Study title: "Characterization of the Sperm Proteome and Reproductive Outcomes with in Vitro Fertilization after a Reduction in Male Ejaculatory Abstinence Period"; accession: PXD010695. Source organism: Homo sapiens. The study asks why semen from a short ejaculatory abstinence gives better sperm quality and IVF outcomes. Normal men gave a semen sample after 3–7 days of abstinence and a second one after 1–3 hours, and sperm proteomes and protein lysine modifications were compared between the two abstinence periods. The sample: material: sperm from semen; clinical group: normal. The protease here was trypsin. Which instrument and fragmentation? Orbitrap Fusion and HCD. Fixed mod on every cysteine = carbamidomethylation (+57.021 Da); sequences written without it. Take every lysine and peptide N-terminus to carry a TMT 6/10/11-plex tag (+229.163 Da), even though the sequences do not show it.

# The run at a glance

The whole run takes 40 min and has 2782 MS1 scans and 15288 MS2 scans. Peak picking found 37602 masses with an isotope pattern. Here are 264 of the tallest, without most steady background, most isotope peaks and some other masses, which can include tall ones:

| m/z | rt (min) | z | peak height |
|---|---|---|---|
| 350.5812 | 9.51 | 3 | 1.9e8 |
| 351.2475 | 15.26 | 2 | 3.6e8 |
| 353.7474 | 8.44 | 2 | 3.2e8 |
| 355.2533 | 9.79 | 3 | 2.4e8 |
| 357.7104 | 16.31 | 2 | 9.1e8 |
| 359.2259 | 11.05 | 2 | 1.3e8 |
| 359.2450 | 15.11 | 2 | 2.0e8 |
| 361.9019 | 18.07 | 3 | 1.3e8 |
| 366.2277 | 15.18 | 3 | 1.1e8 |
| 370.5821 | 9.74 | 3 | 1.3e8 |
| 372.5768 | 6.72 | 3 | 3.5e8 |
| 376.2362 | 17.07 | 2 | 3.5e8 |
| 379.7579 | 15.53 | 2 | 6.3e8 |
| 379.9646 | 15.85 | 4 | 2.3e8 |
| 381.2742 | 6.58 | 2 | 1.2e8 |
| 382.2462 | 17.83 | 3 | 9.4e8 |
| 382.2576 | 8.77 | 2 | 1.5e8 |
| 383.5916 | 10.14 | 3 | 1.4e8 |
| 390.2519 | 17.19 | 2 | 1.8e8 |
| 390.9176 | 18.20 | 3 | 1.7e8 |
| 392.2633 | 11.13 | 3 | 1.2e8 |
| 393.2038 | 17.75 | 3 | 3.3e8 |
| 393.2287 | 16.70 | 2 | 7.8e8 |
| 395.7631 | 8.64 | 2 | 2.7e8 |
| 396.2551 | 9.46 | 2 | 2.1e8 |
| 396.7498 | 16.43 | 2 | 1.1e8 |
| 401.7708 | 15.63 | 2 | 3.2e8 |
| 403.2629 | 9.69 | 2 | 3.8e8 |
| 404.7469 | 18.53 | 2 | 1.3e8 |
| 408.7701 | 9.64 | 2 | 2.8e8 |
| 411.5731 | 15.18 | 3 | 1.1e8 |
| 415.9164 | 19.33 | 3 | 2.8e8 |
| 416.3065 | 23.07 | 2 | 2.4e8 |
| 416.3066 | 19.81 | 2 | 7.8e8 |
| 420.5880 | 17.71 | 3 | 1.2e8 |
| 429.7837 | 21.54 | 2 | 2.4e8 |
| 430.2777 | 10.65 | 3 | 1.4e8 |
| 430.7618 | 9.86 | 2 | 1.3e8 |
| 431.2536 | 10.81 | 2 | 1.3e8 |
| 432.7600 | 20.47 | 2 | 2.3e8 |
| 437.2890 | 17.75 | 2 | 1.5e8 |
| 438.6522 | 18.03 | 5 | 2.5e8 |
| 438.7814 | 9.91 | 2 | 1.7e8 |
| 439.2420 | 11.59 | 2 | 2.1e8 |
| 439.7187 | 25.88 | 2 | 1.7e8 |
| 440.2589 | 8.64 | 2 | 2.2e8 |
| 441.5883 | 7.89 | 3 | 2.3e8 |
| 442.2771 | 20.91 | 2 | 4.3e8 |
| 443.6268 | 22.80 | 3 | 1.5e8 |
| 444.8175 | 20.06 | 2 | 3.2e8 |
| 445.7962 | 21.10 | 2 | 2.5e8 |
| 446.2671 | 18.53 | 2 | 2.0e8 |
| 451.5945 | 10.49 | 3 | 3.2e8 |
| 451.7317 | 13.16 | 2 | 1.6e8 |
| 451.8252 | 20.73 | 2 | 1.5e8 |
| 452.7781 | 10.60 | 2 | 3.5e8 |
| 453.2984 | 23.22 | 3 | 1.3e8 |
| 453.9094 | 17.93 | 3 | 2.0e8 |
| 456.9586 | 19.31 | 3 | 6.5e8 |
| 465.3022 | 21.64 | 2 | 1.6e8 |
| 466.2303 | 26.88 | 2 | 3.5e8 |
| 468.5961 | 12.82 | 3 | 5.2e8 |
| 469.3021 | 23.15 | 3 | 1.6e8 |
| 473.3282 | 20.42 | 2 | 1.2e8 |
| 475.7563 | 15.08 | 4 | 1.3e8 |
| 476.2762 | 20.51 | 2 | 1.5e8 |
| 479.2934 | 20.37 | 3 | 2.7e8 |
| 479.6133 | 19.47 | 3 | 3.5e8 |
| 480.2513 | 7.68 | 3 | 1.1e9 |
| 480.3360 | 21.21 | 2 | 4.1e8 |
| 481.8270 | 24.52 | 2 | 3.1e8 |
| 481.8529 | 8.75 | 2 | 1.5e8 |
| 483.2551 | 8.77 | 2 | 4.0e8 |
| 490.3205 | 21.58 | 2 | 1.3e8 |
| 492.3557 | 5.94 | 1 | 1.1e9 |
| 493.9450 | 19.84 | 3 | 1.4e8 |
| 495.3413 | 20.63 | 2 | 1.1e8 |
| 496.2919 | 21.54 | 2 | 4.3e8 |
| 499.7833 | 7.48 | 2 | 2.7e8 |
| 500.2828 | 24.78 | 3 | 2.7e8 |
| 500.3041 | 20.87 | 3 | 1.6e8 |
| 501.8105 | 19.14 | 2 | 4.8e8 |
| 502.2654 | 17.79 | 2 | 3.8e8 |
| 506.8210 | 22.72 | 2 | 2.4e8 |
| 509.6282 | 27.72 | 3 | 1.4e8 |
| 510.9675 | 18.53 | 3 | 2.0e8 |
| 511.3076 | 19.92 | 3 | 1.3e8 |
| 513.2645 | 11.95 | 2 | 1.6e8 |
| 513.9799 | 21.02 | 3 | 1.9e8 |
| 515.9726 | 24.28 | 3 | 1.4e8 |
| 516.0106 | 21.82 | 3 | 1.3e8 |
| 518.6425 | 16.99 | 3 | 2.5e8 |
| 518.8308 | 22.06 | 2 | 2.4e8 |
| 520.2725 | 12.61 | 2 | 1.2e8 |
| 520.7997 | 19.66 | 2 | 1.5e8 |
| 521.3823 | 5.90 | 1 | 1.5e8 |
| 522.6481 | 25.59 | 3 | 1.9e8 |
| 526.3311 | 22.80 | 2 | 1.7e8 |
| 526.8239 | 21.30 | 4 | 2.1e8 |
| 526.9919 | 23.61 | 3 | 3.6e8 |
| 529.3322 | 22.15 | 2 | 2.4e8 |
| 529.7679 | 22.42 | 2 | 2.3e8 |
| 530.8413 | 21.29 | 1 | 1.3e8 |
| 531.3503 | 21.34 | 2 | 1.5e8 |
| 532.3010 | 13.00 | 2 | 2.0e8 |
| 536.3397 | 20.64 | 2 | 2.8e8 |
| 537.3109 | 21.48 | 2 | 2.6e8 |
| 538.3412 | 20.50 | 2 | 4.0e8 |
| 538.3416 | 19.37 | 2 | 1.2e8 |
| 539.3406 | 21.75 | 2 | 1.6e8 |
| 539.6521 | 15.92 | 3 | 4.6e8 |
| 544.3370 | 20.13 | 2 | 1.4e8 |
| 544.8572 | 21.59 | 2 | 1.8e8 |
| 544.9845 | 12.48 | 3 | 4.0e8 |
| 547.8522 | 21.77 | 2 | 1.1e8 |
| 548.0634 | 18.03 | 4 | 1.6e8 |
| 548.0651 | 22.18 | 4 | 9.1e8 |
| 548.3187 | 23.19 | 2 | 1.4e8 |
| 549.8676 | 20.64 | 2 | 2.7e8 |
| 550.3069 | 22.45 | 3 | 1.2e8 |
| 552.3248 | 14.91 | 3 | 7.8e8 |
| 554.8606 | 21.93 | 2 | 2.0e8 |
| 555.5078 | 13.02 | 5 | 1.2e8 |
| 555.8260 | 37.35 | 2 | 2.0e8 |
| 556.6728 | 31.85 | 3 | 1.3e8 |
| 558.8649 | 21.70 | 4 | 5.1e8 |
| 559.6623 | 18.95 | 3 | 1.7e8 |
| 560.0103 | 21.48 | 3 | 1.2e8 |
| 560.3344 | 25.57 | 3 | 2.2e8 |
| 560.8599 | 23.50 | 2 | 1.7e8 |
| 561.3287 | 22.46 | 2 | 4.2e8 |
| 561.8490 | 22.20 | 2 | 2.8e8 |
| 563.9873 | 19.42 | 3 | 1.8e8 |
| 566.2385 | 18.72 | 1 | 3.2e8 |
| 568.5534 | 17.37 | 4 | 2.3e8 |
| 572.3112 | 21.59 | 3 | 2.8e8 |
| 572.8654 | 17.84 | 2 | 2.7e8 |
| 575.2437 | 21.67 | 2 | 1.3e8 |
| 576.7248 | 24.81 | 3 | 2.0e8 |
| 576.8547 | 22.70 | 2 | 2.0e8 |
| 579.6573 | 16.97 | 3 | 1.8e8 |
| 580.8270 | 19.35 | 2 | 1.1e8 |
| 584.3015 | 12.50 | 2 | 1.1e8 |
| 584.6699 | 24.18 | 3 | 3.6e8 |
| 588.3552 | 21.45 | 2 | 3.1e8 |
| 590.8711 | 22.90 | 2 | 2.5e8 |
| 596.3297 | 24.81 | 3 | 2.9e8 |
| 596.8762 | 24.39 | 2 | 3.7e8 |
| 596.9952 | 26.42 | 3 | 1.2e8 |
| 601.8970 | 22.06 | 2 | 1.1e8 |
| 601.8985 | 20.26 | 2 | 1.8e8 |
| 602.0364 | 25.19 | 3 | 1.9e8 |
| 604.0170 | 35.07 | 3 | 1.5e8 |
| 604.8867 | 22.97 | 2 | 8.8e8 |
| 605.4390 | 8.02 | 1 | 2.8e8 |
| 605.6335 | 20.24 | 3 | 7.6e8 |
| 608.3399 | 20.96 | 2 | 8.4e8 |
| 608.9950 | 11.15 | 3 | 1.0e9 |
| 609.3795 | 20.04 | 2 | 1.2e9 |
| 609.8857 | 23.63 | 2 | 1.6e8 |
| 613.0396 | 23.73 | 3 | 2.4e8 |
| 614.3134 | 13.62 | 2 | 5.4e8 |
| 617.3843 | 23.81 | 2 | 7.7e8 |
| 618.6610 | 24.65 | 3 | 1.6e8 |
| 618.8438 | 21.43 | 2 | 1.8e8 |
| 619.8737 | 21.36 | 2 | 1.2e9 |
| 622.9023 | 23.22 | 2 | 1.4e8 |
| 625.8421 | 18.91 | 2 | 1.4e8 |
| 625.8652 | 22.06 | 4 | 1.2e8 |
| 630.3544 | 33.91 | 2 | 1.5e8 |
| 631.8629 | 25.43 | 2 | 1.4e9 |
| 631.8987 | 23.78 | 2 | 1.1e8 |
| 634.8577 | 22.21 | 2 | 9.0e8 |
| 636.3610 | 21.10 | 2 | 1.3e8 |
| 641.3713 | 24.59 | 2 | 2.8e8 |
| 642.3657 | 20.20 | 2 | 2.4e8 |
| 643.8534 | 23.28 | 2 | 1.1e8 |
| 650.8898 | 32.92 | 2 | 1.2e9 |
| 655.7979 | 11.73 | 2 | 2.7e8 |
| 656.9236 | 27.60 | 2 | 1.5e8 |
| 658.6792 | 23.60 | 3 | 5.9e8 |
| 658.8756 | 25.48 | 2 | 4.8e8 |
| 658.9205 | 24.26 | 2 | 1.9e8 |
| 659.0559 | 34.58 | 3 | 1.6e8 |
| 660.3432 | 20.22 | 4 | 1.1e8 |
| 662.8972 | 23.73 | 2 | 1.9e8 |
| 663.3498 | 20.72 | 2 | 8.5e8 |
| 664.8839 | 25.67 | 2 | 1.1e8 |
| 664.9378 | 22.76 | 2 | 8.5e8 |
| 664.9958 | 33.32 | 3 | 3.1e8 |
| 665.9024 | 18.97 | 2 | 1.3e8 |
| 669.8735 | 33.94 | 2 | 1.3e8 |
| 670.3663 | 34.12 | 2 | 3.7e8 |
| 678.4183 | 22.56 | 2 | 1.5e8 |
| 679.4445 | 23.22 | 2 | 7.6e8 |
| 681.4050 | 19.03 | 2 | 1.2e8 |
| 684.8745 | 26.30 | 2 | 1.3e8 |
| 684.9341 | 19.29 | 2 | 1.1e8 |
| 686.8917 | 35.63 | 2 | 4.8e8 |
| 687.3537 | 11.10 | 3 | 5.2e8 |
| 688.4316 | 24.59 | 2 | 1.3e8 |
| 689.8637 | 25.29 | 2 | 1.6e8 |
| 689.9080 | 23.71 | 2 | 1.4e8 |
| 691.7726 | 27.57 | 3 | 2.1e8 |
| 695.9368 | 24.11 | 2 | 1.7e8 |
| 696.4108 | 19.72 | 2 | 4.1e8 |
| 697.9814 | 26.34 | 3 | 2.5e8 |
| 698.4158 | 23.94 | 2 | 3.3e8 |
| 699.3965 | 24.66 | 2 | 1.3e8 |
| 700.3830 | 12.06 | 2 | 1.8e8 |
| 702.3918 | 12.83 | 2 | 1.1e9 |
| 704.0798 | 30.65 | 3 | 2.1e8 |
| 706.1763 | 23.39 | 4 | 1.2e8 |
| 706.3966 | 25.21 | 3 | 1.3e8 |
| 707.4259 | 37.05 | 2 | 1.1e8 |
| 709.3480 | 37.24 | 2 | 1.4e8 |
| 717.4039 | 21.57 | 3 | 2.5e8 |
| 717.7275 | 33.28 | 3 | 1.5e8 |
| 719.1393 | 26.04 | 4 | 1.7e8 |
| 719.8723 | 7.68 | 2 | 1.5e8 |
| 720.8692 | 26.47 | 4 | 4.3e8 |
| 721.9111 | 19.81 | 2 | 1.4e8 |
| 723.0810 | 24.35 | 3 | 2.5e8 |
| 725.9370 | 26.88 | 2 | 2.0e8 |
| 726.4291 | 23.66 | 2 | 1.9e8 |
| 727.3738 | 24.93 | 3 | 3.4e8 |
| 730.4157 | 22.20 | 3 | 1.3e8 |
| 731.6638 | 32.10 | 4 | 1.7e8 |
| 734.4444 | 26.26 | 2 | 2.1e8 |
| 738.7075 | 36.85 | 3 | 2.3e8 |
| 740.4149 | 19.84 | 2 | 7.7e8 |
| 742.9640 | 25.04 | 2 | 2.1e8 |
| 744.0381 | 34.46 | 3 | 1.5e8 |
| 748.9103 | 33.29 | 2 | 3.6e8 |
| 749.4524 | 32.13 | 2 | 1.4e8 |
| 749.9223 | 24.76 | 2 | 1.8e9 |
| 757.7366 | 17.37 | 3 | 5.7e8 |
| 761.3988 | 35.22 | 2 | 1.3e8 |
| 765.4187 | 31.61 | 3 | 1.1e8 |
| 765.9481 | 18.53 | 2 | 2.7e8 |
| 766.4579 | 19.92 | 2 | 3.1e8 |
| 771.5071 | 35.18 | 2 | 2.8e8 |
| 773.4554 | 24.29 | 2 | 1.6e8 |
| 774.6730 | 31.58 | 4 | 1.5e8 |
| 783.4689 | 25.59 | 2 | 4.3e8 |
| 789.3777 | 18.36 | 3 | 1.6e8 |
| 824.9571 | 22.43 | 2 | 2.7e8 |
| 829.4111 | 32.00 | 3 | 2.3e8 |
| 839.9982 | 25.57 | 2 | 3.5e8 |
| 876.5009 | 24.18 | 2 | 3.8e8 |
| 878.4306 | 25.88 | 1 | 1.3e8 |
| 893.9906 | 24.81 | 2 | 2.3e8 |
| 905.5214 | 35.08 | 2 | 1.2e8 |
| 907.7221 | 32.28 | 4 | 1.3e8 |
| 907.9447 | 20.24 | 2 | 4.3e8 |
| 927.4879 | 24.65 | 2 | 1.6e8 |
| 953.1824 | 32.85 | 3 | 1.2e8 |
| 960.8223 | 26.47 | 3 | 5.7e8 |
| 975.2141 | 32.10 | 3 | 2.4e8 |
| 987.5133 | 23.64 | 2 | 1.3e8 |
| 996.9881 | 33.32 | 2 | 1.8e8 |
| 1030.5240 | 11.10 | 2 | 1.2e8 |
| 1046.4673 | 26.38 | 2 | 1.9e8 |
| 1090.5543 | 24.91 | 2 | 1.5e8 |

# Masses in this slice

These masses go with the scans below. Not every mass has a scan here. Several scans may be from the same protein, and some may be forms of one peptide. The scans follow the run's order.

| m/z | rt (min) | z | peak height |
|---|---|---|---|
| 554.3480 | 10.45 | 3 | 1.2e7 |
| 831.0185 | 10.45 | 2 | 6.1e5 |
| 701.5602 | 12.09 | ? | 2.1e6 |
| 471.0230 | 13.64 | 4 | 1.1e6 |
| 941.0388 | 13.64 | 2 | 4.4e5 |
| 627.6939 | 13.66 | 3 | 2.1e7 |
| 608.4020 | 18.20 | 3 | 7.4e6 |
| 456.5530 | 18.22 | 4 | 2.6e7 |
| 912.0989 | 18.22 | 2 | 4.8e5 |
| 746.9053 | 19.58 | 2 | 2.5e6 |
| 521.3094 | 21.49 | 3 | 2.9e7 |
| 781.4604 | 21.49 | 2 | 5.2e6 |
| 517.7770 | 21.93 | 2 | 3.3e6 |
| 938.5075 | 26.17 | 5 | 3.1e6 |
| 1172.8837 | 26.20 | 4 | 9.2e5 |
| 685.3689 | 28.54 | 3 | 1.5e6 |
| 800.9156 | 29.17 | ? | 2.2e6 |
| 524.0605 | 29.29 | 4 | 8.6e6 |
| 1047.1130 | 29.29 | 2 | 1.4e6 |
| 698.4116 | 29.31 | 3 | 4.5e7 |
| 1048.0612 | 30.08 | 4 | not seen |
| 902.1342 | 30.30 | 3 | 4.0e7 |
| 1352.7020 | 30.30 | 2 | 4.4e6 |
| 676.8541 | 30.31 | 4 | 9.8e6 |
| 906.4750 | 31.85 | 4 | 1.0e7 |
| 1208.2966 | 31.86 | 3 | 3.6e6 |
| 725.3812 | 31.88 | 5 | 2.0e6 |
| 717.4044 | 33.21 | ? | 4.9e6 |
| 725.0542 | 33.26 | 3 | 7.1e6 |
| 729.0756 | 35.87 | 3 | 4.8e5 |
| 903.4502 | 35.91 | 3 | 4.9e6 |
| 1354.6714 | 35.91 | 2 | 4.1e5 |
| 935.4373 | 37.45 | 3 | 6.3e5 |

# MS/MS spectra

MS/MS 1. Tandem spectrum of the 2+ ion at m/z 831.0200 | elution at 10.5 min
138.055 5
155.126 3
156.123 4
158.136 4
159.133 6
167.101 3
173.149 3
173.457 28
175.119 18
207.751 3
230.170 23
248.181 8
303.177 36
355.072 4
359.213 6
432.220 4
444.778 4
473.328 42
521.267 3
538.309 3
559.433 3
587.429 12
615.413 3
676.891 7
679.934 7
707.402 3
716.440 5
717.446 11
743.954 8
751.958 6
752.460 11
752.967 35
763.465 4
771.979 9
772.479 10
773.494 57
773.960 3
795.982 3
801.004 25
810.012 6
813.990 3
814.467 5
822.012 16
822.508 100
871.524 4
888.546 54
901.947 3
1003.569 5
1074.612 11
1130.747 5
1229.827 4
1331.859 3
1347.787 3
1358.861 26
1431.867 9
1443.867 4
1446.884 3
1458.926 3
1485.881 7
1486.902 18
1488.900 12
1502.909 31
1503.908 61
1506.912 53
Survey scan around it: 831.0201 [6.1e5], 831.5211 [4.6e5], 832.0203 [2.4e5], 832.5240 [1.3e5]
Fragment matches:
175.119: y1
303.177: y2
432.220: y3
888.546: y5
444.778: y5^2
1003.569: y6
1074.612: y7
587.429: b1
773.494: b3
1130.747: b4
1229.827: b5
615.413: b5^2
1358.861: b6
679.934: b6^2
871.524: y5-NH3
559.433: a1
822.012: prec-H2O^2
822.508: prec-NH3^2
230.170: tag ion
Candidate: KADKVEQR 0.99

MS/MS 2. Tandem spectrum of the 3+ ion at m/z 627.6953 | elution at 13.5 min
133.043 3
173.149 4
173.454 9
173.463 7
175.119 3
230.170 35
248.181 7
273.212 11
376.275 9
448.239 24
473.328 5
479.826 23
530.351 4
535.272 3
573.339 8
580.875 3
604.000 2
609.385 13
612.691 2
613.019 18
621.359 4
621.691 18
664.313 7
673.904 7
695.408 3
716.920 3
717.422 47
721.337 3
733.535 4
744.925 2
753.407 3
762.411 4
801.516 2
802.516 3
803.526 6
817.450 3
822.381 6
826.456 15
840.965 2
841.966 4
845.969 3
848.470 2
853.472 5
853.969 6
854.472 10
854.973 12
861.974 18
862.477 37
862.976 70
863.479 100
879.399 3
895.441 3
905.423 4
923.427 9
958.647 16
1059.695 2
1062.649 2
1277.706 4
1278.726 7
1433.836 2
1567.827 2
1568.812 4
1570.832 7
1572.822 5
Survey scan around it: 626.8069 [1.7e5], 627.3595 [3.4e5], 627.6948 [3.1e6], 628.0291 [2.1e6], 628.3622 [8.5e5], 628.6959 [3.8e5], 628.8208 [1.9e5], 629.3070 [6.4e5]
Fragment matches:
376.275: y1
733.535: y2
958.647: y4
479.826: y4^2
1059.695: y5
530.351: y5^2
580.875: y6^2
609.385: y7^2
673.904: y8^2
1433.836: y9
717.422: y9^2
448.239: b1
535.272: b2
664.313: b3
721.337: b4
822.381: b5
923.427: b6
753.407: b9^2
905.423: b6-H2O
895.441: a6
621.691: prec-H2O^3
230.170: tag ion
Candidate: W[Dioxidation]SEGTTPQKK 0.90

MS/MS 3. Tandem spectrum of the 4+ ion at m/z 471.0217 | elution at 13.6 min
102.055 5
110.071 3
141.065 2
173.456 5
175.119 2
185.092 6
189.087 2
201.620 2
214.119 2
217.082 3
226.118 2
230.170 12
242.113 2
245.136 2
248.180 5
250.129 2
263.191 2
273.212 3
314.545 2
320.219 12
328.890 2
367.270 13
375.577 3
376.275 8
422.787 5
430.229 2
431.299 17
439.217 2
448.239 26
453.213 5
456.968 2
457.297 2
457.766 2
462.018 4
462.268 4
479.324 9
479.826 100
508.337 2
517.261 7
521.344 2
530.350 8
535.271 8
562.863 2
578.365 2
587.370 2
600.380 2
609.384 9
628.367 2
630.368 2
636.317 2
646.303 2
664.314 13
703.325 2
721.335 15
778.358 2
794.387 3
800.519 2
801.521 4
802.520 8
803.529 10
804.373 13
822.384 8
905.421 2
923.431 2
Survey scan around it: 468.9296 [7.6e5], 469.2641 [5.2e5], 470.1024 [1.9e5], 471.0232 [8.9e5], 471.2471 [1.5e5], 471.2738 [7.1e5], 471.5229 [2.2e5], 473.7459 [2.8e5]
Same neutral mass as scan 2, at another charge and at about the same time. Shared peaks include scan 2's b3, b4, b5, b6, y1, y4^2, y5^2 and y7^2.
Fragment matches:
376.275: y1
367.270: y2^2
431.299: y3^2
479.826: y4^2
320.219: y4^3
530.350: y5^2
609.384: y7^2
448.239: b1
535.271: b2
664.314: b3
721.335: b4
822.384: b5
923.431: b6
422.787: y3-NH3^2
521.344: y5-H2O^2
600.380: y7-H2O^2
517.261: b2-H2O
646.303: b3-H2O
703.325: b4-H2O
804.373: b5-H2O
905.421: b6-H2O
636.317: a3
794.387: a5
189.087: internal SE-CO
217.082: internal SE
226.118: internal PQ
102.055: imm. E
230.170: tag ion
Candidate: W[Dioxidation]SEGTTPQKK 0.90

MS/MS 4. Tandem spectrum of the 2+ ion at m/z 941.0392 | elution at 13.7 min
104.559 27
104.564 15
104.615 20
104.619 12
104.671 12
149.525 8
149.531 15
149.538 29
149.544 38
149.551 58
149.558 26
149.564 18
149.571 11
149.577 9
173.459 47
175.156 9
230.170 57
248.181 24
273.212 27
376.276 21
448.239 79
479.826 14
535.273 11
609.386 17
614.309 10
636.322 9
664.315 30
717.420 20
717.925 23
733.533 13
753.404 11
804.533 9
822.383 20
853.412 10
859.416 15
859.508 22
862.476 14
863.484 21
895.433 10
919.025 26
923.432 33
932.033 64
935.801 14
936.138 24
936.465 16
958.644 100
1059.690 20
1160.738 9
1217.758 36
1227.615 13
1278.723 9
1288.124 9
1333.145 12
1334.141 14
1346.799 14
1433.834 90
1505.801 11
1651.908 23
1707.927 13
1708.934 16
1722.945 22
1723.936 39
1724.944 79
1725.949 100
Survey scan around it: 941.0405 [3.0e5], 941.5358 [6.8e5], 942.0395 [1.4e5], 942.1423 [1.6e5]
Same neutral mass as scan 2, at another charge and at about the same time. The peaks in common include scan 2's b9^2, y1, y2, y4, y5, y7^2, y9 and y9^2.
Fragment matches:
376.276: y1
733.533: y2
958.644: y4
1059.690: y5
1160.738: y6
1217.758: y7
609.386: y7^2
1346.799: y8
1433.834: y9
717.420: y9^2
448.239: b1
535.273: b2
664.315: b3
822.383: b5
923.432: b6
1505.801: b9
753.404: b9^2
636.322: a3
895.433: a6
932.033: prec-H2O^2
230.170: tag ion
717.925: y9^2 iso1
Candidate: W[Dioxidation]SEGTTPQKK 0.90

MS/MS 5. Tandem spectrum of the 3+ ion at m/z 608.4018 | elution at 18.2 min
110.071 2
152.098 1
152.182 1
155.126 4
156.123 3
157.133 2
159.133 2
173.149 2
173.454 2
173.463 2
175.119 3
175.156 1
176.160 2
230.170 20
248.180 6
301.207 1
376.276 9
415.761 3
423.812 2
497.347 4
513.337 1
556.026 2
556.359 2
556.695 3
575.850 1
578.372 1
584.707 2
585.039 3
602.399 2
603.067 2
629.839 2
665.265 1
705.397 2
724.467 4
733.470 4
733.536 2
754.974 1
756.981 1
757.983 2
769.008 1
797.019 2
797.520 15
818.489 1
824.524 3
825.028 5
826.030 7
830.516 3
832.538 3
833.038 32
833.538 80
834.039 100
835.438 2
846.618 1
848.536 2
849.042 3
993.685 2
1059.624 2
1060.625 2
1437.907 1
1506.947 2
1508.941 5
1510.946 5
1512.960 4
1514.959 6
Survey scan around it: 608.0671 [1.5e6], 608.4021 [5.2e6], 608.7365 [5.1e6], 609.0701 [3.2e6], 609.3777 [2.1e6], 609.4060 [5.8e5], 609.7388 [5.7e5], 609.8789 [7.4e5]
Fragment matches:
376.276: y1
733.536: y2
846.618: y3
423.812: y3^2
993.685: y4
497.347: y4^2
769.008: y7^2
830.516: b4
415.761: b4^2
724.467: b7^2
602.399: prec-H2O^3
230.170: tag ion
Candidate: GGKEFLKK 0.90

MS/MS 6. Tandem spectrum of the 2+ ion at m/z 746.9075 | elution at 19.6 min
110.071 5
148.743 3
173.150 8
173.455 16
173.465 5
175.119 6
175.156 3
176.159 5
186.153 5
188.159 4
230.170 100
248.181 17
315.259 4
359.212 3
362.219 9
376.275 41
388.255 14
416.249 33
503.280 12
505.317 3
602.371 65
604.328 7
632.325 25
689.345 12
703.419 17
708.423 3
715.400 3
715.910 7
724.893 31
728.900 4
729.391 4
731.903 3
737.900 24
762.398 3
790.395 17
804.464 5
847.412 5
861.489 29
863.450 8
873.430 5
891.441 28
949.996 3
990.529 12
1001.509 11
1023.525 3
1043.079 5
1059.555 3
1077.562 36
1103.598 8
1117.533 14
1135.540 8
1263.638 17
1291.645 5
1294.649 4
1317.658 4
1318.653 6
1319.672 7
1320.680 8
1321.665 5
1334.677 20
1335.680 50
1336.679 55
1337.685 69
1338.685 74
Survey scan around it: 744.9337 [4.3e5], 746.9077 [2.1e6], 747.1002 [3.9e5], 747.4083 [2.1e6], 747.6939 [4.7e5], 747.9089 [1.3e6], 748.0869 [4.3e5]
Fragment matches:
376.275: y1
505.317: y2
602.371: y3
703.419: y4
804.464: y5
861.489: y6
990.529: y7
1077.562: y8
416.249: b1
503.280: b2
632.325: b3
689.345: b4
790.395: b5
891.441: b6
1117.533: b8
1059.555: y8-H2O
873.430: b6-H2O
388.255: a1
604.328: a3
762.398: a5
863.450: a6
737.900: prec-H2O^2
230.170: tag ion
Candidate: WSEGTTPQ[Deamidated]K 0.99

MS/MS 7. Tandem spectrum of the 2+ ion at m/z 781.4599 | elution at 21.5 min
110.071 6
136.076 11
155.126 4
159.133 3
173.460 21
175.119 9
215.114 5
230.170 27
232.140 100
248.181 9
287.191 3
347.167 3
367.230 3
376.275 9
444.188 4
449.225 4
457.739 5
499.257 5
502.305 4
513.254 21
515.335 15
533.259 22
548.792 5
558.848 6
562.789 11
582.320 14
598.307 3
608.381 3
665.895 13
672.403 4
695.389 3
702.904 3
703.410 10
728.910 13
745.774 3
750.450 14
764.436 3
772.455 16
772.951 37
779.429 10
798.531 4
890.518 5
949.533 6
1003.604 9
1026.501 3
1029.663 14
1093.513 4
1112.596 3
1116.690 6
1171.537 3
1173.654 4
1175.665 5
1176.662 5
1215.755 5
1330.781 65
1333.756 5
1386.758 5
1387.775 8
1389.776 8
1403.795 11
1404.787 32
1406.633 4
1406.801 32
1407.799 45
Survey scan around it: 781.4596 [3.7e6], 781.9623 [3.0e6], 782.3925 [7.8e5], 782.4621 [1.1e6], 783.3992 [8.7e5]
Fragment matches:
175.119: y1
232.140: y2
347.167: y3
672.403: y6
1029.663: y7
515.335: y7^2
287.191: b1
533.259: b3
890.518: b4
1003.604: b5
502.305: b5^2
1116.690: b6
558.848: b6^2
1215.755: b7
608.381: b7^2
1330.781: b8
665.895: b8^2
215.114: y2-NH3
772.455: prec-H2O^2
772.951: prec-NH3^2
230.170: tag ion
Candidate: GMDKLIVDGR 0.99

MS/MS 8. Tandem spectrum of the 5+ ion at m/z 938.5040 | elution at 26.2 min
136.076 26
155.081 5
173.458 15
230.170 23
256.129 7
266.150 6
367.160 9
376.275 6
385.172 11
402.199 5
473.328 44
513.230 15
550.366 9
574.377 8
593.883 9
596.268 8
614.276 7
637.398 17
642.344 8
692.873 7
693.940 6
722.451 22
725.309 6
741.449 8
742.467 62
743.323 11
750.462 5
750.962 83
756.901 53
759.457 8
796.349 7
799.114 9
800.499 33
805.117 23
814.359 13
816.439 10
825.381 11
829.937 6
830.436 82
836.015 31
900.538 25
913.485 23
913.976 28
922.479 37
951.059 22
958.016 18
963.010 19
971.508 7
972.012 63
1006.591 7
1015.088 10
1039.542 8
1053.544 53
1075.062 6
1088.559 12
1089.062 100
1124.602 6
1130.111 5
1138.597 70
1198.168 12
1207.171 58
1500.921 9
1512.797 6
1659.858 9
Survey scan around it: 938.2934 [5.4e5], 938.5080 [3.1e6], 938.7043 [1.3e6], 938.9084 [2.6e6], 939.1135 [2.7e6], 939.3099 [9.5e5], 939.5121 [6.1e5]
Fragment matches:
376.275: y1
473.328: y2
574.377: y3
742.467: y5
550.366: y6^2
593.883: y7^2
637.398: y8^2
693.940: y9^2
722.451: y10^2
1500.921: y11
750.962: y11^2
800.499: y12^2
836.015: y13^2
900.538: y14^2
951.059: y15^2
1015.088: y16^2
1207.171: y20^2
805.117: y20^3
825.381: b5
642.344: b7^2
692.873: b8^2
1512.797: b9
756.901: b9^2
1659.858: b10
830.436: b10^2
922.479: b12^2
972.012: b13^2
1053.544: b14^2
1089.062: b15^2
1138.597: b16^2
1198.168: y20-H2O^2
963.010: b13-H2O^2
155.081: internal PG
256.129: internal PGT
385.172: internal PGTE
513.230: internal PGTEQ
614.276: internal PGTEQT
136.076: imm. Y
230.170: tag ion
Candidate: TEYSDKTTQFPSVYAVPGTEQTEAVGGLSSKPATPK 0.99

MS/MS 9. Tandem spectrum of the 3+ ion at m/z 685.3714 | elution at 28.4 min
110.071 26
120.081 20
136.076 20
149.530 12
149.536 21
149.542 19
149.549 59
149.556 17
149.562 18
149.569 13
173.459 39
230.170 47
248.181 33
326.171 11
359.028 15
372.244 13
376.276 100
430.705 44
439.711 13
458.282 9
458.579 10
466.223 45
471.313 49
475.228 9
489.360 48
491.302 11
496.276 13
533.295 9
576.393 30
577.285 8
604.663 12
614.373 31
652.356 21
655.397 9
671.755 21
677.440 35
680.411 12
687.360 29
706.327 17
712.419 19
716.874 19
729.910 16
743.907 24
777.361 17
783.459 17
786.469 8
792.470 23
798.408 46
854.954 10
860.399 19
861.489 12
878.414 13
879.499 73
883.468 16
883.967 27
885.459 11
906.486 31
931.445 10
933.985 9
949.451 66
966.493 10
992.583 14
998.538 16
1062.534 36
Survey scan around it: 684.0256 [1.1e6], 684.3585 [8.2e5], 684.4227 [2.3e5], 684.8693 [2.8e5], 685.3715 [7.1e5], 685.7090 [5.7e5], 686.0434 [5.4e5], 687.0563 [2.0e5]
Fragment matches:
376.276: y1
489.360: y2
576.393: y3
677.440: y4
792.470: y5
879.499: y6
992.583: y7
577.285: b3
706.327: b4
777.361: b5
878.414: b6
949.451: b7
1062.534: b8
861.489: y6-H2O
860.399: b6-H2O
931.445: b7-H2O
998.538: b8-CH4SO
230.170: tag ion
Candidate: M[Oxidation]EAEATALLSDTSLK 0.99

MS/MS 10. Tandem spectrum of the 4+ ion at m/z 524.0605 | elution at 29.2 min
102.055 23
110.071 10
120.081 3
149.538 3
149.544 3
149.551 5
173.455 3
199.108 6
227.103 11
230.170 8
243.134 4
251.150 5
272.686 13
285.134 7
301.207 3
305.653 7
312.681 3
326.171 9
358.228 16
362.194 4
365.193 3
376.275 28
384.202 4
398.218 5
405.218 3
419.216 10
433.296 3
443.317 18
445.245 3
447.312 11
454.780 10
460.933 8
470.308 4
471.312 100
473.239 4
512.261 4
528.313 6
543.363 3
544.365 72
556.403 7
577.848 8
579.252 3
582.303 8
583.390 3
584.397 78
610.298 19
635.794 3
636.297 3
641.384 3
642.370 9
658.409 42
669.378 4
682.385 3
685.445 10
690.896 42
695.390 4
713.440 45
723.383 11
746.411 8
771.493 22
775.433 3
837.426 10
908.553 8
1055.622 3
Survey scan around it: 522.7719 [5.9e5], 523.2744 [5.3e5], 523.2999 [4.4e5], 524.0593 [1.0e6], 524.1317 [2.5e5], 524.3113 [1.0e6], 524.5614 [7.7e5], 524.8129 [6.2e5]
Fragment matches:
376.275: y1
447.312: y2
544.365: y3
272.686: y3^2
658.409: y4
771.493: y5
908.553: y6
454.780: y6^2
1055.622: y7
528.313: y7^2
577.848: y8^2
642.370: y9^2
690.896: y10^2
460.933: y10^3
301.207: b1
358.228: b2
471.312: b3
584.397: b4
713.440: b5
775.433: b12^2
641.384: y4-NH3
682.385: y10-NH3^2
746.411: y11-H2O^2
443.317: a3
556.403: a4
685.445: a5
199.108: internal EP-CO
227.103: internal EP
243.134: internal LE
251.150: internal HL
285.134: internal FH
326.171: internal PEV
365.193: internal HLN
384.202: internal VFH
398.218: internal FHL
473.239: internal PEVF
512.261: internal FHLN
610.298: internal PEVFH
723.383: internal PEVFHL
102.055: imm. E
110.071: imm. H
120.081: imm. F
230.170: tag ion
Candidate: AGLLEPEVFHLNPAK 0.99

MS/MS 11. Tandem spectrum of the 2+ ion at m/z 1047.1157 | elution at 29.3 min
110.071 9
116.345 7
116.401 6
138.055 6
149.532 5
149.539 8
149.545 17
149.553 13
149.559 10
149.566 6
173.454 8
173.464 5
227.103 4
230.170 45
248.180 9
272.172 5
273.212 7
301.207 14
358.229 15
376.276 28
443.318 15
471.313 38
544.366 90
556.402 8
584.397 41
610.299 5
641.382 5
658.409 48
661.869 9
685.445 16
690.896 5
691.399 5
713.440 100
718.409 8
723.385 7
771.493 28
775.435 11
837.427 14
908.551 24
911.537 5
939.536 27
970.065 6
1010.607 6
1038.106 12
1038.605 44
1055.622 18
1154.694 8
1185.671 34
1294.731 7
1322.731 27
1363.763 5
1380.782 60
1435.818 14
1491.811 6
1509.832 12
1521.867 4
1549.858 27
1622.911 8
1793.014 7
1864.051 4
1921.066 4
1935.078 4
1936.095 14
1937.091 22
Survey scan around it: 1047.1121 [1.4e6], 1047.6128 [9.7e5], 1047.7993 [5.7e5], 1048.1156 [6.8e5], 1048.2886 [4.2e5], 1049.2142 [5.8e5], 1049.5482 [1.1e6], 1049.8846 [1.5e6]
Same neutral mass as scan 10, at another charge and at about the same time. Shared peaks include that scan's b12^2, y1, y3, y4, y5, y6, y7 and y10^2.
Fragment matches:
376.276: y1
544.366: y3
658.409: y4
771.493: y5
908.551: y6
1055.622: y7
1154.694: y8
1380.782: y10
690.896: y10^2
1509.832: y11
1622.911: y12
1793.014: y14
301.207: b1
358.229: b2
471.313: b3
584.397: b4
713.440: b5
939.536: b7
1038.605: b8
1185.671: b9
1322.731: b10
661.869: b10^2
1435.818: b11
718.409: b11^2
1549.858: b12
775.435: b12^2
641.382: y4-NH3
1363.763: y10-NH3
1491.811: y11-H2O
273.212: a1
443.318: a3
556.402: a4
685.445: a5
911.537: a7
1010.607: a8
1294.731: a10
1521.867: a12
1038.106: prec-H2O^2
227.103: internal EP
610.299: internal PEVFH
723.385: internal PEVFHL
110.071: imm. H
230.170: tag ion
691.399: y10^2 iso1
Candidate: AGLLEPEVFHLNPAK 0.99

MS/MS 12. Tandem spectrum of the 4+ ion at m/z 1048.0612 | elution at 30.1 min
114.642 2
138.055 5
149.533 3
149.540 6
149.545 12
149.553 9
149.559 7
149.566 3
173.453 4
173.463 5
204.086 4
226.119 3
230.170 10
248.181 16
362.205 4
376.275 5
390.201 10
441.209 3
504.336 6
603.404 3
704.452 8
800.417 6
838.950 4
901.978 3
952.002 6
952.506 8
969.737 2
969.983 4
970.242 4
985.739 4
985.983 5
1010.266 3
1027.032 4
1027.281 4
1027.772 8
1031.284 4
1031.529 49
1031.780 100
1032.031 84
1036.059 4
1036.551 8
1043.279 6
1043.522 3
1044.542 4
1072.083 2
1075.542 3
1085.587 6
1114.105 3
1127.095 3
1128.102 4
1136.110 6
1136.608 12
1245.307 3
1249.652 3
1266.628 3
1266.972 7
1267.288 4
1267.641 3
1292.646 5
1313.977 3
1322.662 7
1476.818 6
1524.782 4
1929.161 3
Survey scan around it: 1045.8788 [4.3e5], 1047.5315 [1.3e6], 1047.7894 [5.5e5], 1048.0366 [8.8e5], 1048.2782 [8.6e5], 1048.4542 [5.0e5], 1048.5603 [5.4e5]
Fragment matches:
376.275: y1
504.336: y2
603.404: y3
704.452: y4
1476.818: y12
952.002: b12^2
1036.059: b14^2
1085.587: b15^2
1136.110: b16^2
901.978: y15-NH3^2
1127.095: b16-H2O^2
230.170: tag ion
952.506: b12^2 iso1
1136.608: b16^2 iso1
Candidate: FFNEVFKDSTQTPAVTPQSQPATTDSTVTVQK via the M+2 peak 0.85

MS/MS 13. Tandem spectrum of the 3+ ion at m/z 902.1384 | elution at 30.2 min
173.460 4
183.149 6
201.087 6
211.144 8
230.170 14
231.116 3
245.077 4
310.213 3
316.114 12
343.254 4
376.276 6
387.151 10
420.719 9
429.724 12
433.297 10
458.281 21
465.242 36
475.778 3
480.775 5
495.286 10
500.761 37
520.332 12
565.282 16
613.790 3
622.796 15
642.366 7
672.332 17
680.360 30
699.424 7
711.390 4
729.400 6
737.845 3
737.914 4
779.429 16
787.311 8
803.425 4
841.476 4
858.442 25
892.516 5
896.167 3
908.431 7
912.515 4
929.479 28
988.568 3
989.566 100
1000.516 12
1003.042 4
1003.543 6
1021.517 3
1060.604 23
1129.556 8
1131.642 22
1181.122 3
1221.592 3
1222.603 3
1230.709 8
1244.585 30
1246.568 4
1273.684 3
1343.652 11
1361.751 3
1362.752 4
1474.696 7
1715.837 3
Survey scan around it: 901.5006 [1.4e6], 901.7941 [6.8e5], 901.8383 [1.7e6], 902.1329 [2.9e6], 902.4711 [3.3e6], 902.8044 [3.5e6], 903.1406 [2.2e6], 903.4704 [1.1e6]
Fragment matches:
376.276: y1
433.297: y2
520.332: y3
680.360: y4
779.429: y5
892.516: y6
989.566: y7
495.286: y7^2
1060.604: y8
1131.642: y9
1230.709: y10
1361.751: y11
458.281: b2
642.366: b4
729.400: b5
858.442: b6
929.479: b7
1000.516: b8
1129.556: b9
1244.585: b10
1343.652: b11
1474.696: b12
1715.837: b15
711.390: b5-H2O
183.149: internal PL-CO
201.087: internal EA
211.144: internal PL
231.116: internal VM
245.077: internal ED
310.213: internal PLV
316.114: internal AED
387.151: internal AAED
230.170: tag ion
1362.752: y11 iso1
Candidate: EVPSSEAAEDVMVAAPLVCSGK 0.99

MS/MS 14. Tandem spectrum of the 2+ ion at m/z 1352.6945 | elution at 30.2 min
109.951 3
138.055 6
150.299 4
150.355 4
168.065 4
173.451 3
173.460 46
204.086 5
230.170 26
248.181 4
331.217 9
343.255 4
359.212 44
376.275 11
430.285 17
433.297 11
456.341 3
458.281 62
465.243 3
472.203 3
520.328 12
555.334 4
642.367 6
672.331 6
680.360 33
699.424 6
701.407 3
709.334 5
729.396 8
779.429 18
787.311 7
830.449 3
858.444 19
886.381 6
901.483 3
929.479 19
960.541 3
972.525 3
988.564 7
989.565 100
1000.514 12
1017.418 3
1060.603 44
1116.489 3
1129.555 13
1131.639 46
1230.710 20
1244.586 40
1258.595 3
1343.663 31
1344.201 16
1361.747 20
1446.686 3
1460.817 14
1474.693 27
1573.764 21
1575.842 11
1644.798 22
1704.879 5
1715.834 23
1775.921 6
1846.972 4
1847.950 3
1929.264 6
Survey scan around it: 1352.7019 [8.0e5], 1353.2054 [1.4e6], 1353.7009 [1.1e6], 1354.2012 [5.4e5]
Same neutral mass as scan 13, at another charge and at about the same time. Shared peaks include scan 13's y3, y4, y5, y7, y8, y9, y10 and y11.
Fragment matches:
376.275: y1
433.297: y2
520.328: y3
680.360: y4
779.429: y5
989.565: y7
1060.603: y8
1131.639: y9
1230.710: y10
1361.747: y11
1460.817: y12
1575.842: y13
1704.879: y14
1775.921: y15
1846.972: y16
359.212: b1
458.281: b2
555.334: b3
642.367: b4
729.396: b5
858.444: b6
929.479: b7
1000.514: b8
1129.555: b9
1244.586: b10
1343.663: b11
1474.693: b12
1573.764: b13
1644.798: b14
1715.834: b15
331.217: a1
430.285: a2
701.407: a5
830.449: a6
901.483: a7
972.525: a8
472.203: internal PSSEA
230.170: tag ion
Candidate: EVPSSEAAEDVMVAAPLVCSGK 0.99

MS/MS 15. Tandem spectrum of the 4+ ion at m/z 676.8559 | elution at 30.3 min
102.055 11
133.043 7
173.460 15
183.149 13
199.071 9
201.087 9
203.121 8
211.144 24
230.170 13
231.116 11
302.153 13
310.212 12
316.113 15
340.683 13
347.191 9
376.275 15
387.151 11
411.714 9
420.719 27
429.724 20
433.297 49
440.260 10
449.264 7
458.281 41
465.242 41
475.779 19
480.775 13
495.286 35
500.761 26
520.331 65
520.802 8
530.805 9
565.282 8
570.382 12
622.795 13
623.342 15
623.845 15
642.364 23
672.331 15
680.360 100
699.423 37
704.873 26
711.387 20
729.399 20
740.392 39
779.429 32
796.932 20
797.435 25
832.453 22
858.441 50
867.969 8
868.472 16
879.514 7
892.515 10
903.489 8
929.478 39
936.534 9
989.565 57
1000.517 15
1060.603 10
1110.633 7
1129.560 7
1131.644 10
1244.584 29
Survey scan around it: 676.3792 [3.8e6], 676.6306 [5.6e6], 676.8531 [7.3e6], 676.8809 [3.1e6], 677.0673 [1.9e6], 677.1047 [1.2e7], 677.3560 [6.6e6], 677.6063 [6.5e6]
The same neutral mass as scan 13, in a different charge state and at about the same time. Recurring here: that scan's y3, y4, y5, y6, y7, y7^2, y8 and y9.
Fragment matches:
376.275: y1
433.297: y2
520.331: y3
680.360: y4
340.683: y4^2
779.429: y5
892.515: y6
989.565: y7
495.286: y7^2
1060.603: y8
530.805: y8^2
1131.644: y9
458.281: b2
642.364: b4
729.399: b5
858.441: b6
929.478: b7
1000.517: b8
1129.560: b9
1244.584: b10
711.387: b5-H2O
183.149: internal PL-CO
201.087: internal EA
203.121: internal VM-CO
211.144: internal PL
231.116: internal VM
302.153: internal MVA
310.212: internal PLV
316.113: internal AED
387.151: internal AAED
102.055: imm. E
133.043: imm. C(cam)
230.170: tag ion
Candidate: EVPSSEAAEDVMVAAPLVCSGK 0.99

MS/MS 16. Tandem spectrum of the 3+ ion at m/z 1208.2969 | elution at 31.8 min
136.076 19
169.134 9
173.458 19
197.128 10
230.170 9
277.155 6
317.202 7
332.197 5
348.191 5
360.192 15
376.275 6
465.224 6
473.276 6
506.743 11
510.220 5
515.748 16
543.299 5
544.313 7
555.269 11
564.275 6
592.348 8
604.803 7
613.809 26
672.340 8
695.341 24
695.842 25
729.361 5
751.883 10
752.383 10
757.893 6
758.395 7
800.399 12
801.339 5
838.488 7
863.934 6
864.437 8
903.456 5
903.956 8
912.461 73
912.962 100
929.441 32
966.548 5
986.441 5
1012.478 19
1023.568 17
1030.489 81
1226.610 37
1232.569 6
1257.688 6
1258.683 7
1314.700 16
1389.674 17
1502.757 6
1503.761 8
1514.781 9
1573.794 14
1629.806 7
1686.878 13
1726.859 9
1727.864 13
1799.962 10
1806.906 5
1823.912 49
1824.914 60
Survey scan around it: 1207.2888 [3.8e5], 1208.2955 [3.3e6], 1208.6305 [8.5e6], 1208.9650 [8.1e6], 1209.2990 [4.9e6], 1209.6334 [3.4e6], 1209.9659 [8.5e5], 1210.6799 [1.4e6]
Fragment matches:
376.275: y1
592.348: y3
838.488: y5
966.548: y6
1023.568: y7
1257.688: y9
1314.700: y10
1514.781: y12
757.893: y12^2
1629.806: y13
1726.859: y14
863.934: y14^2
1823.912: y15
912.461: y15^2
317.202: b1
543.299: b3
672.340: b4
729.361: b5
800.399: b6
929.441: b7
1030.489: b8
1226.610: b10
1389.674: b11
1502.757: b12
1573.794: b13
1686.878: b14
1799.962: b15
903.456: y15-H2O^2
1012.478: b8-H2O
169.134: internal PV-CO
197.128: internal PV
277.155: internal YL
348.191: internal YLA
360.192: internal PVY
473.276: internal PVYL
510.220: internal PPDAE
544.313: internal PVYLA
136.076: imm. Y
230.170: tag ion
758.395: y12^2 iso1
864.437: y14^2 iso1
903.956: y15-H2O^2 iso1
912.962: y15^2 iso1
1258.683: y9 iso1
1503.761: b12 iso1
1727.864: y14 iso1
1824.914: y15 iso1
Candidate: SPEEGAETPVYLALLPPDAEGPHGQFVSEK 0.99

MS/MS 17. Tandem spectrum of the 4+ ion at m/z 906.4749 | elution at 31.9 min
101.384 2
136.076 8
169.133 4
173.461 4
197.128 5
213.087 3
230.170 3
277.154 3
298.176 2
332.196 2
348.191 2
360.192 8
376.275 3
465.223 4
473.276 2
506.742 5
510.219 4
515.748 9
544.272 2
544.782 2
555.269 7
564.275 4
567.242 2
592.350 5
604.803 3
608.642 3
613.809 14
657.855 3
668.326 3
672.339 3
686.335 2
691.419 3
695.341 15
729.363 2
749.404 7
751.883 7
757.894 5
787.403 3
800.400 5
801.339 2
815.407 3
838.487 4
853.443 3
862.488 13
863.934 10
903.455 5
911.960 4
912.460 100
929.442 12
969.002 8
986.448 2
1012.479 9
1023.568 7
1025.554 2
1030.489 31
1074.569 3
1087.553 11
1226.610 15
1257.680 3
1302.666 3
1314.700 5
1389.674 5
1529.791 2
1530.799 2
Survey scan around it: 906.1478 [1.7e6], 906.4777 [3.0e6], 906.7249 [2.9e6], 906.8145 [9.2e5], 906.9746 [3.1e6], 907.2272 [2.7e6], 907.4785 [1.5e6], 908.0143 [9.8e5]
Same neutral mass as scan 16, at another charge and at about the same time. Recurring here: scan 16's y3, y5, y7, y9, y10, y12^2, y14^2 and y15^2.
Fragment matches:
376.275: y1
592.350: y3
691.419: y4
838.487: y5
1023.568: y7
1257.680: y9
1314.700: y10
657.855: y10^2
757.894: y12^2
815.407: y13^2
863.934: y14^2
912.460: y15^2
608.642: y15^3
969.002: y16^2
672.339: b4
729.363: b5
800.400: b6
929.442: b7
1030.489: b8
1226.610: b10
1389.674: b11
903.455: y15-H2O^2
1012.479: b8-H2O
169.133: internal PV-CO
197.128: internal PV
213.087: internal PD
277.154: internal YL
298.176: internal TPV
348.191: internal YLA
360.192: internal PVY
473.276: internal PVYL
510.219: internal PPDAE
567.242: internal PPDAEG
136.076: imm. Y
230.170: tag ion
Candidate: SPEEGAETPVYLALLPPDAEGPHGQFVSEK 0.99

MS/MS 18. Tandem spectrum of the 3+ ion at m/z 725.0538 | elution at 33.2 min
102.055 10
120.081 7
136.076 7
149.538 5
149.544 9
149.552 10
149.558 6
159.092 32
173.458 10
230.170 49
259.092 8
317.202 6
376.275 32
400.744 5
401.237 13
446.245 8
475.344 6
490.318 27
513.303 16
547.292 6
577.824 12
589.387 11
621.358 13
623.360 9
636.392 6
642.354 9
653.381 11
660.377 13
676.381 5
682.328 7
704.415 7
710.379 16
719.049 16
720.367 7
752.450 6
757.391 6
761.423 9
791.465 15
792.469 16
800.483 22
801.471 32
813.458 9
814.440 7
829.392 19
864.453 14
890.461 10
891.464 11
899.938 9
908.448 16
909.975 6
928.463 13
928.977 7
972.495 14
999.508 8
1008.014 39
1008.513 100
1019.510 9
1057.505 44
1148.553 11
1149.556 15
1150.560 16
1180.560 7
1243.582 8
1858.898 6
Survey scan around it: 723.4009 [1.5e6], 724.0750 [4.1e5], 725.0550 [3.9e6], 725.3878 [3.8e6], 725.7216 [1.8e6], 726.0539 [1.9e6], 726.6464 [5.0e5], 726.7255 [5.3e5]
Fragment matches: -
Candidate: no confident match

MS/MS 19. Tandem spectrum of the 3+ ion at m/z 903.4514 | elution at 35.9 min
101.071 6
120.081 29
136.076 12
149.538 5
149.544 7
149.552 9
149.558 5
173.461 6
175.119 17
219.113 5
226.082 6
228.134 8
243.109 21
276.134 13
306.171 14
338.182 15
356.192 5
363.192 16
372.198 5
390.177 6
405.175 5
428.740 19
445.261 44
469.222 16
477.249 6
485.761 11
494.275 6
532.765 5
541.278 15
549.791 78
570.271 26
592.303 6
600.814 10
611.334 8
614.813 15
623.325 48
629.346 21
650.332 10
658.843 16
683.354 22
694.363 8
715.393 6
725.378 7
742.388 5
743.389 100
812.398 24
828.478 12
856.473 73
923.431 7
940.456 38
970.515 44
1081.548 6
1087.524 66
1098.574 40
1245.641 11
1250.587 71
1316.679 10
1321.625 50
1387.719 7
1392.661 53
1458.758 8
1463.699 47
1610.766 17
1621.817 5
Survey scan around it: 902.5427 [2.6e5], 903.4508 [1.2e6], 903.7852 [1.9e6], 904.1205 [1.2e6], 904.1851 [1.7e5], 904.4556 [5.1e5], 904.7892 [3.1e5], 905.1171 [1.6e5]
Fragment matches:
175.119: y1
338.182: y2
469.222: y3
570.271: y4
683.354: y5
812.398: y6
940.456: y7
1087.524: y8
1250.587: y9
1321.625: y10
1392.661: y11
1463.699: y12
1610.766: y13
445.261: b2
629.346: b4
743.389: b5
856.473: b6
970.515: b7
1098.574: b8
1245.641: b9
1316.679: b10
1387.719: b11
1458.758: b12
1621.817: b13
923.431: y7-NH3
611.334: b4-H2O
725.378: b5-H2O
1081.548: b8-NH3
715.393: a5
828.478: a6
219.113: internal FA
228.134: internal NI
243.109: internal NQ
276.134: internal QF
356.192: internal INQ
390.177: internal NQF
405.175: internal FQE
101.071: imm. Q
120.081: imm. F
136.076: imm. Y
Candidate: TNPSNINQFAAAYFQELTMYR 0.99

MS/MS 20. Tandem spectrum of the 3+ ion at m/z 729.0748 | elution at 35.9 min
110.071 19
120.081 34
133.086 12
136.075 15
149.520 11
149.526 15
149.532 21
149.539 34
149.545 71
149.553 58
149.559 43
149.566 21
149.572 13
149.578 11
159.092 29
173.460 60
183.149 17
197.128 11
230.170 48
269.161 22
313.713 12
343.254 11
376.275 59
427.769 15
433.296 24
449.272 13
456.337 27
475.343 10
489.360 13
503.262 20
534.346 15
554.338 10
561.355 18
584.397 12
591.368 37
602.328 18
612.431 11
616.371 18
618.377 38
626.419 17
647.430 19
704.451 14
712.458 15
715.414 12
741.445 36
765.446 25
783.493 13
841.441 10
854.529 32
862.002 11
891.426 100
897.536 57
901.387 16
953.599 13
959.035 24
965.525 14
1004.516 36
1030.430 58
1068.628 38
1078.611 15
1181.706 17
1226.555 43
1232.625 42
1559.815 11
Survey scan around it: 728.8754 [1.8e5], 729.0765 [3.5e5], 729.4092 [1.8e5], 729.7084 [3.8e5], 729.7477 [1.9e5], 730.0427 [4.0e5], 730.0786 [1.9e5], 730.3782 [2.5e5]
Fragment matches:
269.161: y2
626.419: y3
313.713: y3^2
741.445: y4
854.529: y5
427.769: y5^2
953.599: y6
1068.628: y7
1181.706: y8
343.254: b1
456.337: b2
616.371: b3
891.426: b5
1004.516: b6
1232.625: b8
1559.815: b11
959.035: b12^2
110.071: imm. H
230.170: tag ion
Candidate: LICCDILDVLDKHL 0.99

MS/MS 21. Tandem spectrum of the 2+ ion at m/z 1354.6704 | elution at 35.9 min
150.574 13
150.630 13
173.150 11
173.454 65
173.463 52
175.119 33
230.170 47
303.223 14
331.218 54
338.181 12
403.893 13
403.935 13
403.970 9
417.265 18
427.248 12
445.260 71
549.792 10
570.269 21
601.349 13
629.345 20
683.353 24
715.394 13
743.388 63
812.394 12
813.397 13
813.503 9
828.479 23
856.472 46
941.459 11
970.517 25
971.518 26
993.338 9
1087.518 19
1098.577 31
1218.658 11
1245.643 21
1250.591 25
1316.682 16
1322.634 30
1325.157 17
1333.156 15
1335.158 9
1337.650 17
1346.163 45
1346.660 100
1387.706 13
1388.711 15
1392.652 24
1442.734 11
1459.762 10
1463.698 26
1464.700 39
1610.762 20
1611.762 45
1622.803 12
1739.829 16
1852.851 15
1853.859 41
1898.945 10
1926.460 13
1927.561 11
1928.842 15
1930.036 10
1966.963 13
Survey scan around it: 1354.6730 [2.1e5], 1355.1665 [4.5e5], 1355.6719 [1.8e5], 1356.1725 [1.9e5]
Same neutral mass as scan 19, at another charge and at about the same time. Shared peaks include scan 19's y4, y5, y6, y8, y9, y11, y12 and y13.
Fragment matches:
175.119: y1
338.181: y2
570.269: y4
683.353: y5
812.394: y6
1087.518: y8
1250.591: y9
1392.652: y11
1463.698: y12
1610.762: y13
1852.851: y15
331.218: b1
445.260: b2
629.345: b4
743.388: b5
856.472: b6
970.517: b7
1098.577: b8
1245.643: b9
1316.682: b10
1387.706: b11
427.248: b2-H2O
303.223: a1
417.265: a2
601.349: a4
715.394: a5
828.479: a6
1346.163: prec-NH3^2
230.170: tag ion
971.518: b7 iso1
1346.660: prec-NH3^2 iso1
1388.711: b11 iso1
1464.700: y12 iso1
Candidate: TNPSNINQFAAAYFQELTMYR 0.99

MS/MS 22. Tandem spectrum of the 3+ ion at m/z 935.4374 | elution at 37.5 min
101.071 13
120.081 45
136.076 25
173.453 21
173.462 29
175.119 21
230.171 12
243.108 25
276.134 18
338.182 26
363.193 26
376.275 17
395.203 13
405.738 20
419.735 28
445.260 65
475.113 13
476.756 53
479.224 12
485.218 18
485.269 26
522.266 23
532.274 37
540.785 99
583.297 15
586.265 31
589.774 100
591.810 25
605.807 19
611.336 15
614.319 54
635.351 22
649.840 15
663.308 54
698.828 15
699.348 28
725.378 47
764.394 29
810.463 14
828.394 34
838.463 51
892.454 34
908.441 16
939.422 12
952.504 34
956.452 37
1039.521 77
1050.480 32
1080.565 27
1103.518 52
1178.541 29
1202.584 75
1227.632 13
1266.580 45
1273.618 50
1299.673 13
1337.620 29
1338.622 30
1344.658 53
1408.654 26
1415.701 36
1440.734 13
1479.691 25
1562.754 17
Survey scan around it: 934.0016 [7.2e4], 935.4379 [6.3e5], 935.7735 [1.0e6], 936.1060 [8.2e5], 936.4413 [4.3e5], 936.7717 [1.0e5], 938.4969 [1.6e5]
Relative to scan 19, this peptide measures about 95.96 Da heavier. Shared peaks include scan 19's b2, y1 and y2.
Fragment matches:
175.119: y1
338.182: y2
485.218: y3
586.265: y4
699.348: y5
828.394: y6
956.452: y7
1103.518: y8
1266.580: y9
1337.620: y10
1408.654: y11
1479.691: y12
445.260: b2
1050.480: b7
1178.541: b8
522.266: y4-CH4SO
635.351: y5-CH4SO
764.394: y6-CH4SO
892.454: y7-CH4SO
939.422: y7-NH3
1039.521: y8-CH4SO
1202.584: y9-CH4SO
1273.618: y10-CH4SO
1344.658: y11-CH4SO
1415.701: y12-CH4SO
1562.754: y13-CH4SO
611.336: b4-H3PO4
725.378: b5-H3PO4
838.463: b6-H3PO4
952.504: b7-H3PO4
1080.565: b8-H3PO4
1227.632: b9-H3PO4
1440.734: b12-H3PO4
101.071: imm. Q
120.081: imm. F
136.076: imm. Y
230.171: tag ion
1338.622: y10 iso1
Candidate: TNPS[Phospho]NINQFAAAYFQELTM[Oxidation]YR 0.95

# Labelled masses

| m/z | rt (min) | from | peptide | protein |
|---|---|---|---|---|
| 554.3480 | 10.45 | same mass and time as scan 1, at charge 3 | KADKVEQR | CCT7 |
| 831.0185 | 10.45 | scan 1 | KADKVEQR | CCT7 |
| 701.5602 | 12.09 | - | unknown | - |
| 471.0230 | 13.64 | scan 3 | W[Dioxidation]SEGTTPQKK | CABYR |
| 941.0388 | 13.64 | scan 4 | W[Dioxidation]SEGTTPQKK | CABYR |
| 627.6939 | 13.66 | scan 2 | W[Dioxidation]SEGTTPQKK | CABYR |
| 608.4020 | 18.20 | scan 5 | GGKEFLKK | CPT2 |
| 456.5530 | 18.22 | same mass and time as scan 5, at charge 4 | GGKEFLKK | CPT2 |
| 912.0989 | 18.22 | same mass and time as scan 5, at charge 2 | GGKEFLKK | CPT2 |
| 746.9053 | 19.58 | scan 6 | WSEGTTPQ[Deamidated]K | CABYR |
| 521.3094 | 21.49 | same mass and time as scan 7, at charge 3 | GMDKLIVDGR | CCT7 |
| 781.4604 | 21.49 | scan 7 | GMDKLIVDGR | CCT7 |
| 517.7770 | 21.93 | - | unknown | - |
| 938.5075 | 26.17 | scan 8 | TEYSDKTTQFPSVYAVPGTEQTEAVGGLSSKPATPK | CABYR |
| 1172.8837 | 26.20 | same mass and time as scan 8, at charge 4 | TEYSDKTTQFPSVYAVPGTEQTEAVGGLSSKPATPK | CABYR |
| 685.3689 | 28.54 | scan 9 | M[Oxidation]EAEATALLSDTSLK | CABYR |
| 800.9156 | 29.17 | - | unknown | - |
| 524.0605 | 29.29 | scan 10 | AGLLEPEVFHLNPAK | CPT2 |
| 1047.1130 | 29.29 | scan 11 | AGLLEPEVFHLNPAK | CPT2 |
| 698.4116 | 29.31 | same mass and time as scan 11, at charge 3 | AGLLEPEVFHLNPAK | CPT2 |
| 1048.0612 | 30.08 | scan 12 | FFNEVFKDSTQTPAVTPQSQPATTDSTVTVQK via the M+2 peak | CPT2 |
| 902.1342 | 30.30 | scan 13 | EVPSSEAAEDVMVAAPLVCSGK | CABYR |
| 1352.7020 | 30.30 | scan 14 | EVPSSEAAEDVMVAAPLVCSGK | CABYR |
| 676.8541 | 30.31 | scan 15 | EVPSSEAAEDVMVAAPLVCSGK | CABYR |
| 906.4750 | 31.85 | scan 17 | SPEEGAETPVYLALLPPDAEGPHGQFVSEK | CBR1 |
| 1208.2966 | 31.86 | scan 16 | SPEEGAETPVYLALLPPDAEGPHGQFVSEK | CBR1 |
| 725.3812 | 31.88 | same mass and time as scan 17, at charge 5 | SPEEGAETPVYLALLPPDAEGPHGQFVSEK | CBR1 |
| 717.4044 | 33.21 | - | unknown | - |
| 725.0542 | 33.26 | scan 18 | unknown | - |
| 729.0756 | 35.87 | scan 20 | LICCDILDVLDKHL | YWHAE |
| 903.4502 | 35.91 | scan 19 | TNPSNINQFAAAYFQELTMYR | CABYR |
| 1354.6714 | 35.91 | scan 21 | TNPSNINQFAAAYFQELTMYR | CABYR |
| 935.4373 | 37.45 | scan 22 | TNPS[Phospho]NINQFAAAYFQELTM[Oxidation]YR | CABYR |

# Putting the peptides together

- Scans 1 and 7: 2 peptides of T-complex protein 1 subunit eta (CCT7, Q99832). These scans cover residues 44-53 and 145-152 of its 543 residues.
- Scans 2, 3, 4, 6, 8, 9, 13, 14, 15, 19, 21 and 22: 6 peptides of Calcium-binding tyrosine phosphorylation-regulated protein (CABYR, O75952). These scans cover residues 28-48, 70-79, 113-148, 208-229 and 379-393 of its 493 residues.
- Scans 5, 10, 11 and 12: 3 peptides of Carnitine O-palmitoyltransferase 2, mitochondrial (CPT2, P23786). These scans cover residues 168-182, 383-414 and 451-458 of its 658 residues.